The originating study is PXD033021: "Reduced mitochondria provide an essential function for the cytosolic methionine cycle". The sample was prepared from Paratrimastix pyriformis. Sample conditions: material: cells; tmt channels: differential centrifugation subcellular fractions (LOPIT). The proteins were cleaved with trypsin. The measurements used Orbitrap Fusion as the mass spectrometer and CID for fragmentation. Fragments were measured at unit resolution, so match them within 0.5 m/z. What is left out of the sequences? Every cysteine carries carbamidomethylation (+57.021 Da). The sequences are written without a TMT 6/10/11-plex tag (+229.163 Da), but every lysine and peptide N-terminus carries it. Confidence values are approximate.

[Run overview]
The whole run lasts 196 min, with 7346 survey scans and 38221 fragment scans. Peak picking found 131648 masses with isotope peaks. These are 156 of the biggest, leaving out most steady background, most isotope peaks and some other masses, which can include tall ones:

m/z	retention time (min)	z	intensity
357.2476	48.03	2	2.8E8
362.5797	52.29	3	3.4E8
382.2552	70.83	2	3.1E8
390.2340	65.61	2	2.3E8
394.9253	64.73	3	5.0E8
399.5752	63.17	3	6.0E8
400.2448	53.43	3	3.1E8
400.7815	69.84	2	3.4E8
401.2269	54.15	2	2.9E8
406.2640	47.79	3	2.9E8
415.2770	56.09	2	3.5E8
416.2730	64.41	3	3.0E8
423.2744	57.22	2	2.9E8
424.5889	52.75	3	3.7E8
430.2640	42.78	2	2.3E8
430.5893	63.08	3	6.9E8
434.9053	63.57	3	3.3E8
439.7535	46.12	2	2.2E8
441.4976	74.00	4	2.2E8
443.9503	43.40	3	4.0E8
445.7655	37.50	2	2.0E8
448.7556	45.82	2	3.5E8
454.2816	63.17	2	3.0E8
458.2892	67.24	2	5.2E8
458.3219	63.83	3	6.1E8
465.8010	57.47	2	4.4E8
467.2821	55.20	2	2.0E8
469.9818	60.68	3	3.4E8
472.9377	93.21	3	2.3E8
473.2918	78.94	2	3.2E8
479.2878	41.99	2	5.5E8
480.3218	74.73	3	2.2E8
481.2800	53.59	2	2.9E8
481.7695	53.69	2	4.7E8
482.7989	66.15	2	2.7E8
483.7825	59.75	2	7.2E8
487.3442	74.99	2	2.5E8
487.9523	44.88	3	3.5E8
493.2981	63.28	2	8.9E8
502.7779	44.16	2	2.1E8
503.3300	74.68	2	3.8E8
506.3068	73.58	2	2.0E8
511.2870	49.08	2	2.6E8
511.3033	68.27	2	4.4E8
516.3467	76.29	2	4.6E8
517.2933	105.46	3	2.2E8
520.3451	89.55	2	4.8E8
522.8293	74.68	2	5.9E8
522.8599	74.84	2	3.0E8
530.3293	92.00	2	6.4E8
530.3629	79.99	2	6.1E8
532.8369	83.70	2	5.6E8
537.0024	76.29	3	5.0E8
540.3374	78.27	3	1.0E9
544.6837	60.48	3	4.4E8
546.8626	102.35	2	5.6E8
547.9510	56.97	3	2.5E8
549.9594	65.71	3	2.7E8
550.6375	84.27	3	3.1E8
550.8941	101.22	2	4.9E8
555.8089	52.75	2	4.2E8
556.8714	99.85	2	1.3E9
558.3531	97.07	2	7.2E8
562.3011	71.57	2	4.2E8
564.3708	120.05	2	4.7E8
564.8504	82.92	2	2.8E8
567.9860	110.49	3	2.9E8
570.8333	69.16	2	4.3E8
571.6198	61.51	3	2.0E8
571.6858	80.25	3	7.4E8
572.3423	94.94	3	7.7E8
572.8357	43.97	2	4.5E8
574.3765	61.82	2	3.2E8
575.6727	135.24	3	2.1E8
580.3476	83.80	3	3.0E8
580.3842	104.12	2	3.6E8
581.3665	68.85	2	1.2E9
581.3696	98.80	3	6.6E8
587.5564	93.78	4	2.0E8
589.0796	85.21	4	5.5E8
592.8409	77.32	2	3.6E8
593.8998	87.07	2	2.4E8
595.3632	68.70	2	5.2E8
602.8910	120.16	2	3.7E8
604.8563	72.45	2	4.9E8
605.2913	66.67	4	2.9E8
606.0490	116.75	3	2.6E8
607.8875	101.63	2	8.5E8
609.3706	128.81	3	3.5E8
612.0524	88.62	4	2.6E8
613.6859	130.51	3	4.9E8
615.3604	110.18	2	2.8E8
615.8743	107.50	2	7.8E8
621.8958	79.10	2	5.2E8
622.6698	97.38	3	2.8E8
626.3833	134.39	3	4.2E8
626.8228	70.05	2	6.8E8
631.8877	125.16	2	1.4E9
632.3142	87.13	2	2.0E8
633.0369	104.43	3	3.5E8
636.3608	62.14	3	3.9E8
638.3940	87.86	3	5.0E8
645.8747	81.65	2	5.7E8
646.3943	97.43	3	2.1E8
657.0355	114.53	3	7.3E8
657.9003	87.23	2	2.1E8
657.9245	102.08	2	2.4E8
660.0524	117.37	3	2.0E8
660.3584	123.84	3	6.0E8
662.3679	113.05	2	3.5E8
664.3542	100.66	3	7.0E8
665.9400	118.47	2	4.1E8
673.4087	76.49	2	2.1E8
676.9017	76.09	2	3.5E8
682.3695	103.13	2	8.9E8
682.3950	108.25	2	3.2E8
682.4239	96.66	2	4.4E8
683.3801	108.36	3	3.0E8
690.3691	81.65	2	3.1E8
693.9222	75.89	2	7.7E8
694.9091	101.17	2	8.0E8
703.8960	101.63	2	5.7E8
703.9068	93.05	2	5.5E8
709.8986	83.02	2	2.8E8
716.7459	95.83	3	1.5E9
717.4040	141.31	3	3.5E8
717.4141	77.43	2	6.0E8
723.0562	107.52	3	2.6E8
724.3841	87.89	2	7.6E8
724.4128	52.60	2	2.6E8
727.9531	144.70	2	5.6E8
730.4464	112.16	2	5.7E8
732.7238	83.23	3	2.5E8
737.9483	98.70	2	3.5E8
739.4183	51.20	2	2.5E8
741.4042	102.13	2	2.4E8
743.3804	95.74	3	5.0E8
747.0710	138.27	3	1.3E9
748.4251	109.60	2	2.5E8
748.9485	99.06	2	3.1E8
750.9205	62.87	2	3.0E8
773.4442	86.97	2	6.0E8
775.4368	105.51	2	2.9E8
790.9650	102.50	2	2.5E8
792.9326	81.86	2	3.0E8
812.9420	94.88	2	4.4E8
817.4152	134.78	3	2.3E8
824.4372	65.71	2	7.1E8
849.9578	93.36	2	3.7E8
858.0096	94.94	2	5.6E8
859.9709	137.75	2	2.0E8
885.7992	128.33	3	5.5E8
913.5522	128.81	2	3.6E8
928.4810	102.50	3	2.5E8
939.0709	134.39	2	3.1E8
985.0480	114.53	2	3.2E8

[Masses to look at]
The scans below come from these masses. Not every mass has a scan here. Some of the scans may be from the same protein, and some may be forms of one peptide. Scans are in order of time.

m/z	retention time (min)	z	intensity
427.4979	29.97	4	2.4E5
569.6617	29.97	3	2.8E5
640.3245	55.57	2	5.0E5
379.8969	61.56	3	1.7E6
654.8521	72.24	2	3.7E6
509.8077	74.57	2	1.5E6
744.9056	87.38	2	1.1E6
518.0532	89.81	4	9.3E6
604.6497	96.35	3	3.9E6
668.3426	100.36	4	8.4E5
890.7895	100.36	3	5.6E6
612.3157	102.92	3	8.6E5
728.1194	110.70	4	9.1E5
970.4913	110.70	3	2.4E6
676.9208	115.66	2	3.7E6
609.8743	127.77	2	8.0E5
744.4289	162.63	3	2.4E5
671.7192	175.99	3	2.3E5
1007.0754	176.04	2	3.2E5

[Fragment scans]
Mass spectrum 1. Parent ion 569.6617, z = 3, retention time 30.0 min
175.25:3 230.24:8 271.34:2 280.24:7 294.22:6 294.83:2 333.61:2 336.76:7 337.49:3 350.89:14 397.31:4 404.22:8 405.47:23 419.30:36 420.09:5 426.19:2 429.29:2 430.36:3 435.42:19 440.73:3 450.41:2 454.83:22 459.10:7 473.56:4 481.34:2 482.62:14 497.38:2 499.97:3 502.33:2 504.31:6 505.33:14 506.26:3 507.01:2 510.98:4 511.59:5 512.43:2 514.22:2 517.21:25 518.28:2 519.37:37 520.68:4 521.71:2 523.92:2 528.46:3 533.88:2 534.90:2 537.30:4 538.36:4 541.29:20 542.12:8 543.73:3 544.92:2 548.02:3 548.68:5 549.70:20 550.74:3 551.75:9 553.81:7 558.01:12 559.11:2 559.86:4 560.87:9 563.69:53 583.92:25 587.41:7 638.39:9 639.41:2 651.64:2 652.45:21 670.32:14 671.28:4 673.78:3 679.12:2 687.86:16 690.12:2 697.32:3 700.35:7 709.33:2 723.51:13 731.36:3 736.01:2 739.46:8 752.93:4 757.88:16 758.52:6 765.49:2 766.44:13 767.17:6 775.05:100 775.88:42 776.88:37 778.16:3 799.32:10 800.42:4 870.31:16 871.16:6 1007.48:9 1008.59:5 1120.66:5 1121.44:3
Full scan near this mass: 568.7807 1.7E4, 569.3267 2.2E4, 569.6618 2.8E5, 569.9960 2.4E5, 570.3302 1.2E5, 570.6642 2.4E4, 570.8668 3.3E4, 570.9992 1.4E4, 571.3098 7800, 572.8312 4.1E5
Annotation:
* 404.22 = y4
* 541.29 = y5 +H
* 670.32 = y6 +E
* 799.32 = y7 +E
* 870.31 = y8 +A
* 1007.48 = y9 +H
* 504.31 = y9^2+
* 1120.66 = y10 +I
* 560.87 = y10^2+
* 587.41 = b1 +K
* 700.35 = b2 +I
* 350.89 = b2^2+
* 419.30 = b3^2+ +H
* 454.83 = b4^2+ +A
* 519.37 = b5^2+ +E
* 583.92 = b6^2+ +E
* 652.45 = b7^2+ +H
* 687.86 = b8^2+ +A
* 723.51 = b9^2+ +A
* 482.62 = b9^3+
* 551.75 = y10-18^2+
* 757.88 = b10-18^2+
* 435.42 = b7^3+ or y8^2+
* 563.69 = parent-18^3+
* 542.12 = y5 isotope
* 671.28 = y6 isotope
* 800.42 = y7 isotope
* 871.16 = y8 isotope
* 1008.59 = y9 isotope
Proposed sequence: KIHAEEHAASR (0.99)
Protein: F-box domain-containing protein (PAPYR_180, A0ABQ8UV29)

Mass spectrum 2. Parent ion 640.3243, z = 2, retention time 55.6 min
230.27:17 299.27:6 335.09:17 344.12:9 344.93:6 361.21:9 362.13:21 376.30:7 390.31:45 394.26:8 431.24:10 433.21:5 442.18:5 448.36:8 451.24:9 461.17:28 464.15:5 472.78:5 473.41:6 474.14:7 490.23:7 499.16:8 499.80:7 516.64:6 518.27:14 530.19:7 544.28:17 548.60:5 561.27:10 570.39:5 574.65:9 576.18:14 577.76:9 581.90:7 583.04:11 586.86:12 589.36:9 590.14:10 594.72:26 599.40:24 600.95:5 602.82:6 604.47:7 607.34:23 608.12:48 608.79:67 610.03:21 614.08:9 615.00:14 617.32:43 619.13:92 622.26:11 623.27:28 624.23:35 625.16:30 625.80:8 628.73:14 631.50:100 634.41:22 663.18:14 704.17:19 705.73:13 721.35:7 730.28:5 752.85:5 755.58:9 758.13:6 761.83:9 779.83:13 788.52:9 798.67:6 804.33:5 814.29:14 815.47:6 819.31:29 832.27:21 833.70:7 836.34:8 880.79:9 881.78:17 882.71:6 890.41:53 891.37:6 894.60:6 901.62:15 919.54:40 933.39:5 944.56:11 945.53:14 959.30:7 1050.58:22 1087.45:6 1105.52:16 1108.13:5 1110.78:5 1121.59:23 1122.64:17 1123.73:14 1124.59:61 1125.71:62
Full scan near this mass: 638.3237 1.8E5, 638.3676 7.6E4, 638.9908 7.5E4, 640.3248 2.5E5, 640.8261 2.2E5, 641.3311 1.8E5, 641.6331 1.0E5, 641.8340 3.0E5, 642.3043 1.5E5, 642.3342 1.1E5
Annotation:
* 361.21 = y2 +WR
* 448.36 = y3 +S
* 576.18 = y4 +Q
* 663.18 = y5 +S
* 819.31 = y7 +GV
* 890.41 = y8 +A
* 390.31 = b1 +C
* 461.17 = b2 +A
* 518.27 = b3 +G
* 617.32 = b4 +V
* 704.17 = b5 +S
* 832.27 = b6 +Q
* 919.54 = b7 +S
* 1105.52 = b8 +W
* 344.12 = y2-17
* 431.24 = y3-17
* 599.40 = b4-18
* 814.29 = b6-18
* 1087.45 = b8-18
* 362.13 = a1
* 433.21 = a2
* 490.23 = a3
* 804.33 = a6
* 631.50 = parent-18^2+
Proposed sequence: CAGVSQSWR (0.99)
Protein: F-box domain-containing protein (PAPYR_3678, A0ABQ8URD8)

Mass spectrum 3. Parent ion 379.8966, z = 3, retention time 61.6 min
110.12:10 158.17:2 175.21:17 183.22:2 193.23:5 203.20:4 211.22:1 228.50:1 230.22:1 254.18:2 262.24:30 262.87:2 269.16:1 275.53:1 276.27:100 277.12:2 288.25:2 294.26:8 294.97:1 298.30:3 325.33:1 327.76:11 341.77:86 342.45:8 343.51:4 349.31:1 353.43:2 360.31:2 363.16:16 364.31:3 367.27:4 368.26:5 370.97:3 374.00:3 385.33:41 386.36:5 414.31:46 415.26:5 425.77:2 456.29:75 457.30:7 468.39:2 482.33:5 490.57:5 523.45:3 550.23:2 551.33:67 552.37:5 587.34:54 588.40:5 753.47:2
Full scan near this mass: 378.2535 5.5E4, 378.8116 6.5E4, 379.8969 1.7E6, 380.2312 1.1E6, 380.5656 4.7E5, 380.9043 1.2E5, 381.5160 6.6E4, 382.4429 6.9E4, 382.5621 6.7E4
Annotation:
* 175.21 = y1 +R
* 288.25 = y2 +L
* 385.33 = y3 +P
* 193.23 = y3^2+
* 456.29 = y4 +A
* 587.34 = y5 +M
* 294.26 = y5^2+
* 363.16 = y6^2+ +H
* 414.31 = b2 +LA
* 551.33 = b3 +H
* 276.27 = b3^2+
* 341.77 = b4^2+ +M
* 753.47 = b5 +A
* 425.77 = b6^2+ +P
* 482.33 = b7^2+ +L
* 367.27 = y3-18
* 523.45 = a3
* 110.12 = immonium H
* 415.26 = b2 isotope
* 457.30 = y4 isotope
* 552.37 = b3 isotope
* 588.40 = y5 isotope
Proposed sequence: LAHMAPLR (0.99)
Protein: F-box domain-containing protein (PAPYR_180, A0ABQ8UV29)

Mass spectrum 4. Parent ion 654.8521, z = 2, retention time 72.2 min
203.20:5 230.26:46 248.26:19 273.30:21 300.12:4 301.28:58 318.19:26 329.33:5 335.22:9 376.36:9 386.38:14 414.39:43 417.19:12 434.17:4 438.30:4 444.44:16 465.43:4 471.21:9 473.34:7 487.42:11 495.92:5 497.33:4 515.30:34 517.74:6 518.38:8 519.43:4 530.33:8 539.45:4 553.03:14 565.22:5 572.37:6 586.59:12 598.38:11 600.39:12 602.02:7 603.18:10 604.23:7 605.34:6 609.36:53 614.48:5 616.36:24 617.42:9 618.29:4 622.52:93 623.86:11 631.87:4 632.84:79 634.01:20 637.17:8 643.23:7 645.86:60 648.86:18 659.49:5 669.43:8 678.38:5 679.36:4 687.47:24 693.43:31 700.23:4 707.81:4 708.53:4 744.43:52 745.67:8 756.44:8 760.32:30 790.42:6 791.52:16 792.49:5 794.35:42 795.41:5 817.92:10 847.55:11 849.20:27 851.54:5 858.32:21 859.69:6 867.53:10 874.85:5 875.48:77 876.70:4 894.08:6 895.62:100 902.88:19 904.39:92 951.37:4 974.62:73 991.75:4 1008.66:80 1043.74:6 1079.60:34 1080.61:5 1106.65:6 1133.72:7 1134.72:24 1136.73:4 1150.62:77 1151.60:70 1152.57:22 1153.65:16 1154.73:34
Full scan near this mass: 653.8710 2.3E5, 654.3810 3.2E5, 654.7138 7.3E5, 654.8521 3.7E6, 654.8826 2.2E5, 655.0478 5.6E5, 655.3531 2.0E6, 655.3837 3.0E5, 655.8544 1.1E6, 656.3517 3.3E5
Annotation:
* 335.22 = y2 +CR
* 434.17 = y3 +V
* 565.22 = y4 +M
* 622.52 = y5 +G
* 693.43 = y6 +A
* 794.35 = y7 +T
* 895.62 = y8 +T
* 1008.66 = y9 +L
* 301.28 = b1 +A
* 414.39 = b2 +L
* 515.30 = b3 +T
* 616.36 = b4 +T
* 687.47 = b5 +A
* 744.43 = b6 +G
* 875.48 = b7 +M
* 974.62 = b8 +V
* 1134.72 = b9 +C
* 318.19 = y2-17
* 417.19 = y3-17
* 497.33 = b3-18
* 598.38 = b4-18
* 669.43 = b5-18
* 273.30 = a1
* 386.38 = a2
* 487.42 = a3
* 659.49 = a5
* 1106.65 = a9
* 645.86 = parent-18^2+
* 617.42 = b4 isotope
* 795.41 = y7 isotope
Proposed sequence: ALTTAGMVCR (0.99)
Protein: F-box domain-containing protein (PAPYR_180, A0ABQ8UV29)

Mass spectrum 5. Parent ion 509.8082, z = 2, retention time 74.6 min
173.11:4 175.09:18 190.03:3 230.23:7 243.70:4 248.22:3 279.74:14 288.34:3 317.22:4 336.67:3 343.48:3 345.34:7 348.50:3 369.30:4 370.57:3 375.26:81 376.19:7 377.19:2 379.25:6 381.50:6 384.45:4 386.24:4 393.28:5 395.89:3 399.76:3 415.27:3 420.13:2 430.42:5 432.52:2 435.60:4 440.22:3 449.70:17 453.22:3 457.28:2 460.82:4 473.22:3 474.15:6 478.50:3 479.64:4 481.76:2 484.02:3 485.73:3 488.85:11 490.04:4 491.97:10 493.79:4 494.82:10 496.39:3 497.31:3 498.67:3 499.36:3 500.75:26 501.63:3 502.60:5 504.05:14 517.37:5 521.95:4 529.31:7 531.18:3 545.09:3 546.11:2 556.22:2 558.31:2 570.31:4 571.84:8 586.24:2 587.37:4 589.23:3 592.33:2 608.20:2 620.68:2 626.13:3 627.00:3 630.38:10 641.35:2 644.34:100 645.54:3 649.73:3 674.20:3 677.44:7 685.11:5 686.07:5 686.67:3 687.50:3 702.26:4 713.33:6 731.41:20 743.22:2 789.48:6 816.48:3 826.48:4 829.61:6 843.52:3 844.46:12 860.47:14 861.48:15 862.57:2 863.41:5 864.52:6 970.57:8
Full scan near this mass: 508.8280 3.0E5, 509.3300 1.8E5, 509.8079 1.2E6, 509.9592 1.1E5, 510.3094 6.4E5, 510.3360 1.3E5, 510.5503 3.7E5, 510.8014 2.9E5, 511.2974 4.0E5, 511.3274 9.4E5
Annotation:
* 175.09 = y1 +R
* 375.26 = y3 +SI
* 317.22 = b1 +S
* 529.31 = b3 +LV
* 644.34 = b4 +D
* 731.41 = b5 +S
* 844.46 = b6 +I
* 473.22 = y4-17
* 713.33 = b5-18
* 826.48 = b6-18
* 500.75 = parent-18^2+
* 376.19 = y3 isotope
Proposed sequence: SLVDSIR (0.99)
Protein: F-box domain-containing protein (PAPYR_180, A0ABQ8UV29)

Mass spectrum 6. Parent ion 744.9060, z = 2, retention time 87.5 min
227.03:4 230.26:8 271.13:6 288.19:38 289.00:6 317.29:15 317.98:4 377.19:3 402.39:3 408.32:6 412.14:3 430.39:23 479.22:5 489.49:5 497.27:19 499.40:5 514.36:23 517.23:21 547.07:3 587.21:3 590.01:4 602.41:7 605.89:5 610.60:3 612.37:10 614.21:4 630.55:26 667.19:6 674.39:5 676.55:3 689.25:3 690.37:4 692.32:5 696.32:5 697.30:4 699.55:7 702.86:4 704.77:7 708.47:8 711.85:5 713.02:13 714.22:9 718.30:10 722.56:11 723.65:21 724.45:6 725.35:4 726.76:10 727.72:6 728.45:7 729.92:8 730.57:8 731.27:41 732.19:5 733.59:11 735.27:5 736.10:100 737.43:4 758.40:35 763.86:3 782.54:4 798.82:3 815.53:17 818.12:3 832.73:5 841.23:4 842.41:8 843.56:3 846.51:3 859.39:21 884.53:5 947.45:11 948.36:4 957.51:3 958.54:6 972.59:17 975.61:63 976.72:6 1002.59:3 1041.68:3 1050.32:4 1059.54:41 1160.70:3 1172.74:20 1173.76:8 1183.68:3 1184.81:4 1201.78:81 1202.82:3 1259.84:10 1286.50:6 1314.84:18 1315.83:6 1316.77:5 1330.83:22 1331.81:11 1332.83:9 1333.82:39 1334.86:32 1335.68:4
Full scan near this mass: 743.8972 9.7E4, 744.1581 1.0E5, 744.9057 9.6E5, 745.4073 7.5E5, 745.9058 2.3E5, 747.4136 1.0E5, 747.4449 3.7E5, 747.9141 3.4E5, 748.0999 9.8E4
Annotation:
* 288.19 = y2 +LR
* 514.36 = y4 +PE
* 674.39 = y5 +C
* 731.27 = y6 +G
* 859.39 = y7 +Q
* 972.59 = y8 +L
* 1059.54 = y9 +S
* 1172.74 = y10 +L
* 317.29 = b1 +S
* 430.39 = b2 +L
* 517.23 = b3 +S
* 630.55 = b4 +L
* 758.40 = b5 +Q
* 815.53 = b6 +G
* 975.61 = b7 +C
* 1201.78 = b9 +PE
* 1314.84 = b10 +L
* 497.27 = y4-17
* 842.41 = y7-17
* 1041.68 = y9-18
* 499.40 = b3-18
* 612.37 = b4-18
* 957.51 = b7-18
* 958.54 = b7-17
* 1183.68 = b9-18
* 402.39 = a2
* 489.49 = a3
* 602.41 = a4
* 730.57 = a5
* 736.10 = parent-18^2+
* 732.19 = y6 isotope
* 843.56 = y7-17 isotope
* 976.72 = b7 isotope
* 1202.82 = b9 isotope
* 1315.83 = b10 isotope
Proposed sequence: SLSLQGCPELR (0.99)
Protein: F-box domain-containing protein (PAPYR_3678, A0ABQ8URD8)

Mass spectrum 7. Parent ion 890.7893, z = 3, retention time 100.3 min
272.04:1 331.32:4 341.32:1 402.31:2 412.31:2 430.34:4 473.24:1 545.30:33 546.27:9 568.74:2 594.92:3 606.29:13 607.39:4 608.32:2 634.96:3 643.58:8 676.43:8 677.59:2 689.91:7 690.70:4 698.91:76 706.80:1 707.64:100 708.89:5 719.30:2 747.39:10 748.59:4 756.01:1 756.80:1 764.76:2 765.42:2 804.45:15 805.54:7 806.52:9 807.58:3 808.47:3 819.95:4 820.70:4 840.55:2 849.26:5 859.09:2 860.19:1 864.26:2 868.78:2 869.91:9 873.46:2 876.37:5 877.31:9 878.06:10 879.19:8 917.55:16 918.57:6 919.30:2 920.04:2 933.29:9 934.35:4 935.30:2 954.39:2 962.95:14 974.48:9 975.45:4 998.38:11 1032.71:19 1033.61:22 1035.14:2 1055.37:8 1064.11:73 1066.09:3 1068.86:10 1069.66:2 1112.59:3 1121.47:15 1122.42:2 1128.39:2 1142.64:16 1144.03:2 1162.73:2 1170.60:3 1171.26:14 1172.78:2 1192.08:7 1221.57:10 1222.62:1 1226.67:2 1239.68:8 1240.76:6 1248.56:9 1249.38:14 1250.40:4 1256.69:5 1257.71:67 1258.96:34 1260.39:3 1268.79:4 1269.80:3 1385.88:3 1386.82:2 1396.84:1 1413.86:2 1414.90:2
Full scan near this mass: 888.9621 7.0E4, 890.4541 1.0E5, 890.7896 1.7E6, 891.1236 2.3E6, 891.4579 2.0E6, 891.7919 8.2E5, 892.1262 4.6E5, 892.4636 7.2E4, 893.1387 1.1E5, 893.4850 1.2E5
Annotation:
* 606.29 = y5
* 806.52 = y7 +AE
* 594.92 = y10^2+ +RPE
* 643.58 = y11^2+ +P
* 707.64 = y12^2+ +Q
* 877.31 = y16^2+
* 962.95 = y18^2+ +GI
* 998.38 = y19^2+ +A
* 1121.47 = y21^2+ +DM
* 331.32 = b1 +T
* 430.34 = b2 +V
* 545.30 = b3 +D
* 676.43 = b4 +M
* 747.39 = b5 +A
* 804.45 = b6 +G
* 917.55 = b7 +I
* 974.48 = b8 +G
* 1142.64 = b10 +PA
* 1257.71 = b11 +D
* 819.95 = b14^2+ +QPR
* 933.29 = b16^2+ +PE
* 1068.86 = b19^2+ +AEA
* 1248.56 = b22^2+ +FVN
* 1032.71 = y9 or b18^2+
* 1239.68 = b11-18 or b22-18^2+
* 546.27 = b3 isotope
* 607.39 = y5 isotope
* 677.59 = b4 isotope
* 805.54 = b6 isotope
* 807.58 = y7 isotope
* 918.57 = b7 isotope
* 975.45 = b8 isotope
Proposed sequence: TVDMAGIGPADQPRPEAEAFVNR (0.99)
Protein: F-box domain-containing protein (PAPYR_180, A0ABQ8UV29)

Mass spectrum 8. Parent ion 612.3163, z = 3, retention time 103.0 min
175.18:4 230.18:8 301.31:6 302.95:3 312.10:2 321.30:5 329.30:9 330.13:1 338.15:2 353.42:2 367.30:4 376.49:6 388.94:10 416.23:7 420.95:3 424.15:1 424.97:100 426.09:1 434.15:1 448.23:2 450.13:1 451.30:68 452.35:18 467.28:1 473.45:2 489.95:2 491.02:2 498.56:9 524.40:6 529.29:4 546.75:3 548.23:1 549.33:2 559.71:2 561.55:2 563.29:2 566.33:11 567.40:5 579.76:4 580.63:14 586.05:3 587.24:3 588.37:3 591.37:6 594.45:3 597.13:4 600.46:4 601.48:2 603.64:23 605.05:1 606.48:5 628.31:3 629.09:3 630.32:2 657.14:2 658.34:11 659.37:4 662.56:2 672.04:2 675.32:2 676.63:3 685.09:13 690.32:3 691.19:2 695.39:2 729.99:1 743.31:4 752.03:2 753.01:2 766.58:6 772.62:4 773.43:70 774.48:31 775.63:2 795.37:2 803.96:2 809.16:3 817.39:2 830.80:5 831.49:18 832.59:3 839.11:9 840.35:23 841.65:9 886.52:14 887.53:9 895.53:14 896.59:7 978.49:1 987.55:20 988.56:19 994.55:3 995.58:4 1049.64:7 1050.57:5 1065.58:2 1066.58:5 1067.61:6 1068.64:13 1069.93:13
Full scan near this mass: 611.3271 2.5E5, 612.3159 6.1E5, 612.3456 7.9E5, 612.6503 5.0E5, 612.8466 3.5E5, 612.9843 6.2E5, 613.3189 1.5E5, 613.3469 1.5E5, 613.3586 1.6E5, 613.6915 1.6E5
Annotation:
* 175.18 = y1 +R
* 743.31 = y5
* 840.35 = y6 +P
* 420.95 = y6^2+
* 987.55 = y7 +F
* 301.31 = b1 +A
* 424.97 = b5^2+
* 995.58 = b6 +F
* 498.56 = b6^2+
* 685.09 = b9^2+ +PYL
* 766.58 = b10^2+ +Y
Proposed sequence: AFREDFPYLYER (0.99)
Protein: F-box domain-containing protein (PAPYR_180, A0ABQ8UV29)

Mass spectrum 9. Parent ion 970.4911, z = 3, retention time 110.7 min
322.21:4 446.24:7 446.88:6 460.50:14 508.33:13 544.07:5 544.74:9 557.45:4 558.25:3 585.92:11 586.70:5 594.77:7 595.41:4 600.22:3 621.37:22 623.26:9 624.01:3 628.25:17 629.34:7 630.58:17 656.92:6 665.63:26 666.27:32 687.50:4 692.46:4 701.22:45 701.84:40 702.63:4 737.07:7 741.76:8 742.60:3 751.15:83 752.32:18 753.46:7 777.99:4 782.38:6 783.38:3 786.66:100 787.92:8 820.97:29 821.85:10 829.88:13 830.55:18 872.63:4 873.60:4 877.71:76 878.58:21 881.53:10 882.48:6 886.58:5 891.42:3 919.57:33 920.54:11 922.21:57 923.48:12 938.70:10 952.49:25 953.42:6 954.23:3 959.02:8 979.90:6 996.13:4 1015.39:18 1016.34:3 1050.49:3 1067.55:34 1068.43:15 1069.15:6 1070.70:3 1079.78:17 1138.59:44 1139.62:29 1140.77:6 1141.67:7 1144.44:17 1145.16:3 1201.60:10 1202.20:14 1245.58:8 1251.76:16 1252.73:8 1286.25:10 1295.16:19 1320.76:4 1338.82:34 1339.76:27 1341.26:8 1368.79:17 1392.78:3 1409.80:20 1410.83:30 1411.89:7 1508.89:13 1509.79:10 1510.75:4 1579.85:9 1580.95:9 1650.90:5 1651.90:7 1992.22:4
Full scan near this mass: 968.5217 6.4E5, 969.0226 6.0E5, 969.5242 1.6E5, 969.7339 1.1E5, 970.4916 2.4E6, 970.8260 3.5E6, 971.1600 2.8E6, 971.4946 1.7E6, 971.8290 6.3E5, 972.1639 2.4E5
Annotation:
* 322.21 = y2 +FR
* 508.33 = y4 +SV
* 623.26 = y5 +D
* 881.53 = y7 +EE
* 952.49 = y8 +A
* 1067.55 = y9 +D
* 1138.59 = y10 +A
* 1251.76 = y11 +L
* 1338.82 = y12 +S
* 1409.80 = y13 +A
* 1508.89 = y14 +V
* 1579.85 = y15 +A
* 1650.90 = y16 +A
* 996.13 = y20^2+
* 1141.67 = y23^2+ +PGH
* 557.45 = b5
* 919.57 = b9
* 460.50 = b9^2+
* 630.58 = b13^2+
* 666.27 = b14^2+ +A
* 701.22 = b15^2+ +A
* 751.15 = b16^2+ +V
* 786.66 = b17^2+ +A
* 829.88 = b18^2+ +S
* 886.58 = b19^2+ +L
* 922.21 = b20^2+ +A
* 1015.39 = b22^2+ +DA
* 1079.78 = b23^2+ +E
* 1144.44 = b24^2+ +E
* 1201.60 = b25^2+ +D
* 1245.58 = b26^2+ +S
* 1050.49 = y9-17
* 1320.76 = y12-18
* 1392.78 = y13-17
* 938.70 = y19-18^2+
* 656.92 = b14-18^2+
* 692.46 = b15-18^2+
* 820.97 = b18-18^2+
* 877.71 = b19-18^2+
* 882.48 = y7 isotope
* 920.54 = b9 isotope
* 953.42 = y8 isotope
* 1068.43 = y9 isotope
* 1139.62 = y10 isotope
* 1252.73 = y11 isotope
* 1339.76 = y12 isotope
* 1509.79 = y14 isotope
* 1580.95 = y15 isotope
Proposed sequence: AGAAGAPGHPATAAAVASLADAEEDSVFR (0.99)
Protein: F-box domain-containing protein (PAPYR_180, A0ABQ8UV29)

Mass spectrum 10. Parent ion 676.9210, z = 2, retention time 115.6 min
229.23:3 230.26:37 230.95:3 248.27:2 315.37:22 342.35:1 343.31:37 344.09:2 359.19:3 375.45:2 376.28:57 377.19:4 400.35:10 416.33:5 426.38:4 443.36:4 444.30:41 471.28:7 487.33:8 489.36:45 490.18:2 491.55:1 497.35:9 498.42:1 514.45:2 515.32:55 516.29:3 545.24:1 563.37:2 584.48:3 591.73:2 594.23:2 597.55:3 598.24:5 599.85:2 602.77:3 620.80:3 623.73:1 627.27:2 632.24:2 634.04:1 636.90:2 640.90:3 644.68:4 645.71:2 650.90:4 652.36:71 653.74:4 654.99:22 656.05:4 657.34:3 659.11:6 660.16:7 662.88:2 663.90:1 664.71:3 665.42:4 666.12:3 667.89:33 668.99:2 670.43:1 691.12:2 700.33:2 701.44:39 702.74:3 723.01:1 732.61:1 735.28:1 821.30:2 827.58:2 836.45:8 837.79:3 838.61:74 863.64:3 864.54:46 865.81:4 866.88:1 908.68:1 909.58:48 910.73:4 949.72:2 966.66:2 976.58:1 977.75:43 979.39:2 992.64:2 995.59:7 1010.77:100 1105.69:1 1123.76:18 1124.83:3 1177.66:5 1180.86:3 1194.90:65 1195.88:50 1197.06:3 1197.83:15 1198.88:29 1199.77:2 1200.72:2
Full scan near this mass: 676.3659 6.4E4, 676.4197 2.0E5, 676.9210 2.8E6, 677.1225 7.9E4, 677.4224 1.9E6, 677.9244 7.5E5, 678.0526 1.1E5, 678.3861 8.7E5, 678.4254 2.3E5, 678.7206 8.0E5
Annotation:
* 376.28 = y1 +K
* 489.36 = y2 +I
* 652.36 = y3 +Y
* 838.61 = y4 +W
* 909.58 = y5 +A
* 1010.77 = y6 +T
* 343.31 = b1 +L
* 444.30 = b2 +T
* 515.32 = b3 +A
* 701.44 = b4 +W
* 864.54 = b5 +Y
* 359.19 = y1-17
* 471.28 = y2-18
* 426.38 = b2-18
* 497.35 = b3-18
* 315.37 = a1
* 416.33 = a2
* 487.33 = a3
* 667.89 = parent-18^2+
* 377.19 = y1 isotope
* 490.18 = y2 isotope
* 498.42 = b3-18 isotope
* 516.29 = b3 isotope
* 910.73 = y5 isotope
Proposed sequence: LTAWYIK (0.99)
Protein: F-box domain-containing protein (PAPYR_180, A0ABQ8UV29)

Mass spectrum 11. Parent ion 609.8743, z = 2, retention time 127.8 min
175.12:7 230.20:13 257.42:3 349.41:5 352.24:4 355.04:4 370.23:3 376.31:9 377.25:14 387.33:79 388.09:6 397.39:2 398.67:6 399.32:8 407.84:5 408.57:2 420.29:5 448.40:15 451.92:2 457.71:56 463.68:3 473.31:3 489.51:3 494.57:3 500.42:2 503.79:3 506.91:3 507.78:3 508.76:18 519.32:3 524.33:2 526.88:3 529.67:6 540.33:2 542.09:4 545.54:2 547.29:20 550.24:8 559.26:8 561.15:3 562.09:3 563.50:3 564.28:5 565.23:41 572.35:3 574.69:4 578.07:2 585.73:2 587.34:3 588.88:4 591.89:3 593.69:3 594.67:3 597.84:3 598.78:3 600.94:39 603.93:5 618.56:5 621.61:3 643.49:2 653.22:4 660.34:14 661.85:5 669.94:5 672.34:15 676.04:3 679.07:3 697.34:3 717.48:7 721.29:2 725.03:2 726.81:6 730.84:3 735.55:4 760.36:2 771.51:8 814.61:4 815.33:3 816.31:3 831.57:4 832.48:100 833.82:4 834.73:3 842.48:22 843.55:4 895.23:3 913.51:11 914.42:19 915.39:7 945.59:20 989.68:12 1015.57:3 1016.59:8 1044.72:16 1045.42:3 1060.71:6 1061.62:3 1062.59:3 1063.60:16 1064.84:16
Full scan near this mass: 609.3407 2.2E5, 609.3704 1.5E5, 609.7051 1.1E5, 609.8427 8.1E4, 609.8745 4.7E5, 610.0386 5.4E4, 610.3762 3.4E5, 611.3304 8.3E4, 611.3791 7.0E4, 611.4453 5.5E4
Annotation:
* 175.12 = y1 +R
* 387.33 = y3 +LV
* 559.26 = y5 +GD
* 672.34 = y6 +L
* 771.51 = y7 +V
* 842.48 = y8 +A
* 377.25 = b1 +F
* 448.40 = b2 +A
* 547.29 = b3 +V
* 660.34 = b4 +L
* 717.48 = b5 +G
* 832.48 = b6 +D
* 945.59 = b7 +L
* 1044.72 = b8 +V
* 370.23 = y3-17
* 420.29 = a2
* 519.32 = a3
* 1016.59 = a8
* 600.94 = parent-18^2+
* 843.55 = y8 isotope
Proposed sequence: FAVLGDLVR (0.99)
Protein: F-box domain-containing protein (PAPYR_3678, A0ABQ8URD8)

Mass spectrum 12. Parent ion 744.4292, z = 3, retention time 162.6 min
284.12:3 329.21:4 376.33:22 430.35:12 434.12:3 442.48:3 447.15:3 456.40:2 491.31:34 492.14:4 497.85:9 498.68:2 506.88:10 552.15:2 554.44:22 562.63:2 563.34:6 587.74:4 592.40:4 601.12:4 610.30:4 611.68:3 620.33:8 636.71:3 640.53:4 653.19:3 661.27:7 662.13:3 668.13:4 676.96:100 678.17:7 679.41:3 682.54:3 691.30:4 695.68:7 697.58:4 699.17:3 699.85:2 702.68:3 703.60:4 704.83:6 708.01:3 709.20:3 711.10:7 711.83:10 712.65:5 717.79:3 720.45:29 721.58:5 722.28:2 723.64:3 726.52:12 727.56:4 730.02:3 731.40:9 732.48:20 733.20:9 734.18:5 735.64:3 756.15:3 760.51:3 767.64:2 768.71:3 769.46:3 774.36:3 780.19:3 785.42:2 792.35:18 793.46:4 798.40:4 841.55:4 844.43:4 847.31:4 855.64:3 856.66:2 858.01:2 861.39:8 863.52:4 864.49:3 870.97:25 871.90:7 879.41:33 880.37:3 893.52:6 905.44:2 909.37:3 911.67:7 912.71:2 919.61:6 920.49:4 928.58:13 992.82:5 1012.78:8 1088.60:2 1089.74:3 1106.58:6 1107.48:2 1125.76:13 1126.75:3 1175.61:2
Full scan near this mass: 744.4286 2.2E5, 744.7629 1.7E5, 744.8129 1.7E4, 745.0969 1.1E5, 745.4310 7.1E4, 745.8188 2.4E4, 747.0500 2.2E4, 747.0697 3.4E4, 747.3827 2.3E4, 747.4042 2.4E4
Annotation:
* 376.33 = y1 +K
* 491.31 = y2 +D
* 792.35 = y4 +DW
* 879.41 = y5 +S
* 1106.58 = y7 +NL
* 430.35 = b2 +SL
* 640.53 = b4 +PL
* 911.67 = b7 +ASL
* 1012.78 = b8 +T
* 506.88 = b8^2+
* 1125.76 = b9 +L
* 676.96 = b11^2+ +NL
* 720.45 = b12^2+ +S
* 870.97 = b14^2+ +DW
* 928.58 = b15^2+ +D
* 861.39 = y5-18
* 497.85 = b8-18^2+
* 492.14 = y2 isotope
* 793.46 = y4 isotope
* 880.37 = y5 isotope
* 912.71 = b7 isotope
* 1107.48 = y7 isotope
* 1126.75 = b9 isotope
Proposed sequence: SLPLASLTLNLSDWDK (0.99)
Protein: F-box domain-containing protein (PAPYR_3678, A0ABQ8URD8)

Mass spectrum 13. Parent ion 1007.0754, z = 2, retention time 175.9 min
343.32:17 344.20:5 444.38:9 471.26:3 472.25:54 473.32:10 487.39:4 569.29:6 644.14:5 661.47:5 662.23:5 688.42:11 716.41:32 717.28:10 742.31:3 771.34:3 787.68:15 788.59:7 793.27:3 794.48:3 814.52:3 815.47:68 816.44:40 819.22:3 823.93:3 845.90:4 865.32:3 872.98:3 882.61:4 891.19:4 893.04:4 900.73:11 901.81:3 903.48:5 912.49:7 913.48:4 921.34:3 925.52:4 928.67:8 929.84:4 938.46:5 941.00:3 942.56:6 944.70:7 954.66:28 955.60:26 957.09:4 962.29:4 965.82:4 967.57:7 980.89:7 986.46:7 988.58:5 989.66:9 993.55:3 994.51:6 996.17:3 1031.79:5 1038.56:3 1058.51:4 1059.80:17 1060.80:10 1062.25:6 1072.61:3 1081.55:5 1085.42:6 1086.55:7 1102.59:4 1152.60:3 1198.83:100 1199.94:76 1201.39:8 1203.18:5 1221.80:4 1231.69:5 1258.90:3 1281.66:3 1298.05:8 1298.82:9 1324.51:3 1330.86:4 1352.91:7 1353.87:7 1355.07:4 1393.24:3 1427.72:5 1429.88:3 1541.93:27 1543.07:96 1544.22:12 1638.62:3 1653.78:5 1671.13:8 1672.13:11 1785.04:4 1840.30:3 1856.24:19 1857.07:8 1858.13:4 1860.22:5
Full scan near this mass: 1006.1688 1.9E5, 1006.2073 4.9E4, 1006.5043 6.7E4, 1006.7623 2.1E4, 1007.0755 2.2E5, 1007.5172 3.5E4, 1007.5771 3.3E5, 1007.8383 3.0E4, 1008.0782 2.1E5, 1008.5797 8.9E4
Annotation:
* 661.47 = y5
* 954.66 = y8 +PPV
* 1198.83 = y10 +PF
* 1298.05 = y11 +V
* 1541.93 = y13 +PF
* 343.32 = b1 +L
* 472.25 = b2 +E
* 569.29 = b3 +P
* 716.41 = b4 +F
* 815.47 = b5 +V
* 912.49 = b6 +P
* 1059.80 = b7 +F
* 1352.91 = b10 +PPV
* 444.38 = a2
* 688.42 = a4
* 787.68 = a5
* 473.32 = b2 isotope
* 717.28 = b4 isotope
* 816.44 = b5 isotope
* 913.48 = b6 isotope
* 1060.80 = b7 isotope
* 1199.94 = y10 isotope
* 1353.87 = b10 isotope
Proposed sequence: LEPFVPFPPVPEFLR (0.99)
Protein: F-box domain-containing protein (PAPYR_180, A0ABQ8UV29)

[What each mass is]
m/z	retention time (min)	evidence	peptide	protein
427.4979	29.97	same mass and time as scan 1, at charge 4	KIHAEEHAASR	F-box domain-containing protein (A0ABQ8UV29)
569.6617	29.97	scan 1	KIHAEEHAASR	F-box domain-containing protein (A0ABQ8UV29)
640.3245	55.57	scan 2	CAGVSQSWR	F-box domain-containing protein (A0ABQ8URD8)
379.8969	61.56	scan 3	LAHMAPLR	F-box domain-containing protein (A0ABQ8UV29)
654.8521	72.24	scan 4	ALTTAGMVCR	F-box domain-containing protein (A0ABQ8UV29)
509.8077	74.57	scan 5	SLVDSIR	F-box domain-containing protein (A0ABQ8UV29)
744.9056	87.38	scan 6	SLSLQGCPELR	F-box domain-containing protein (A0ABQ8URD8)
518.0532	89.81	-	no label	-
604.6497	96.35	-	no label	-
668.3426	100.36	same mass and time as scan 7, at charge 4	TVDMAGIGPADQPRPEAEAFVNR	F-box domain-containing protein (A0ABQ8UV29)
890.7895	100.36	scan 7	TVDMAGIGPADQPRPEAEAFVNR	F-box domain-containing protein (A0ABQ8UV29)
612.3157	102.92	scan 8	AFREDFPYLYER	F-box domain-containing protein (A0ABQ8UV29)
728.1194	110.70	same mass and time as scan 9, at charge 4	AGAAGAPGHPATAAAVASLADAEEDSVFR	F-box domain-containing protein (A0ABQ8UV29)
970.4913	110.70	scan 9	AGAAGAPGHPATAAAVASLADAEEDSVFR	F-box domain-containing protein (A0ABQ8UV29)
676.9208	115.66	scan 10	LTAWYIK	F-box domain-containing protein (A0ABQ8UV29)
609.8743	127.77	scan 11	FAVLGDLVR	F-box domain-containing protein (A0ABQ8URD8)
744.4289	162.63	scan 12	SLPLASLTLNLSDWDK	F-box domain-containing protein (A0ABQ8URD8)
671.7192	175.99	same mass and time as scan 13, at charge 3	LEPFVPFPPVPEFLR	F-box domain-containing protein (A0ABQ8UV29)
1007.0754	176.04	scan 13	LEPFVPFPPVPEFLR	F-box domain-containing protein (A0ABQ8UV29)

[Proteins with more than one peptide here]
- Scans 1, 3, 4, 5, 7, 8, 9, 10 and 13: 9 peptides of F-box domain-containing protein (PAPYR_180, A0ABQ8UV29). These scans cover residues 113-119, 121-135, 1035-1063, 1098-1108, 1178-1184, 1314-1323, 1384-1406, 1856-1863 and 1956-1967 of its 2079 residues.
- Scans 2, 6, 11 and 12: 4 peptides of F-box domain-containing protein (PAPYR_3678, A0ABQ8URD8). These scans cover residues 33-50, 109-124 and 653-663 of its 1064 residues.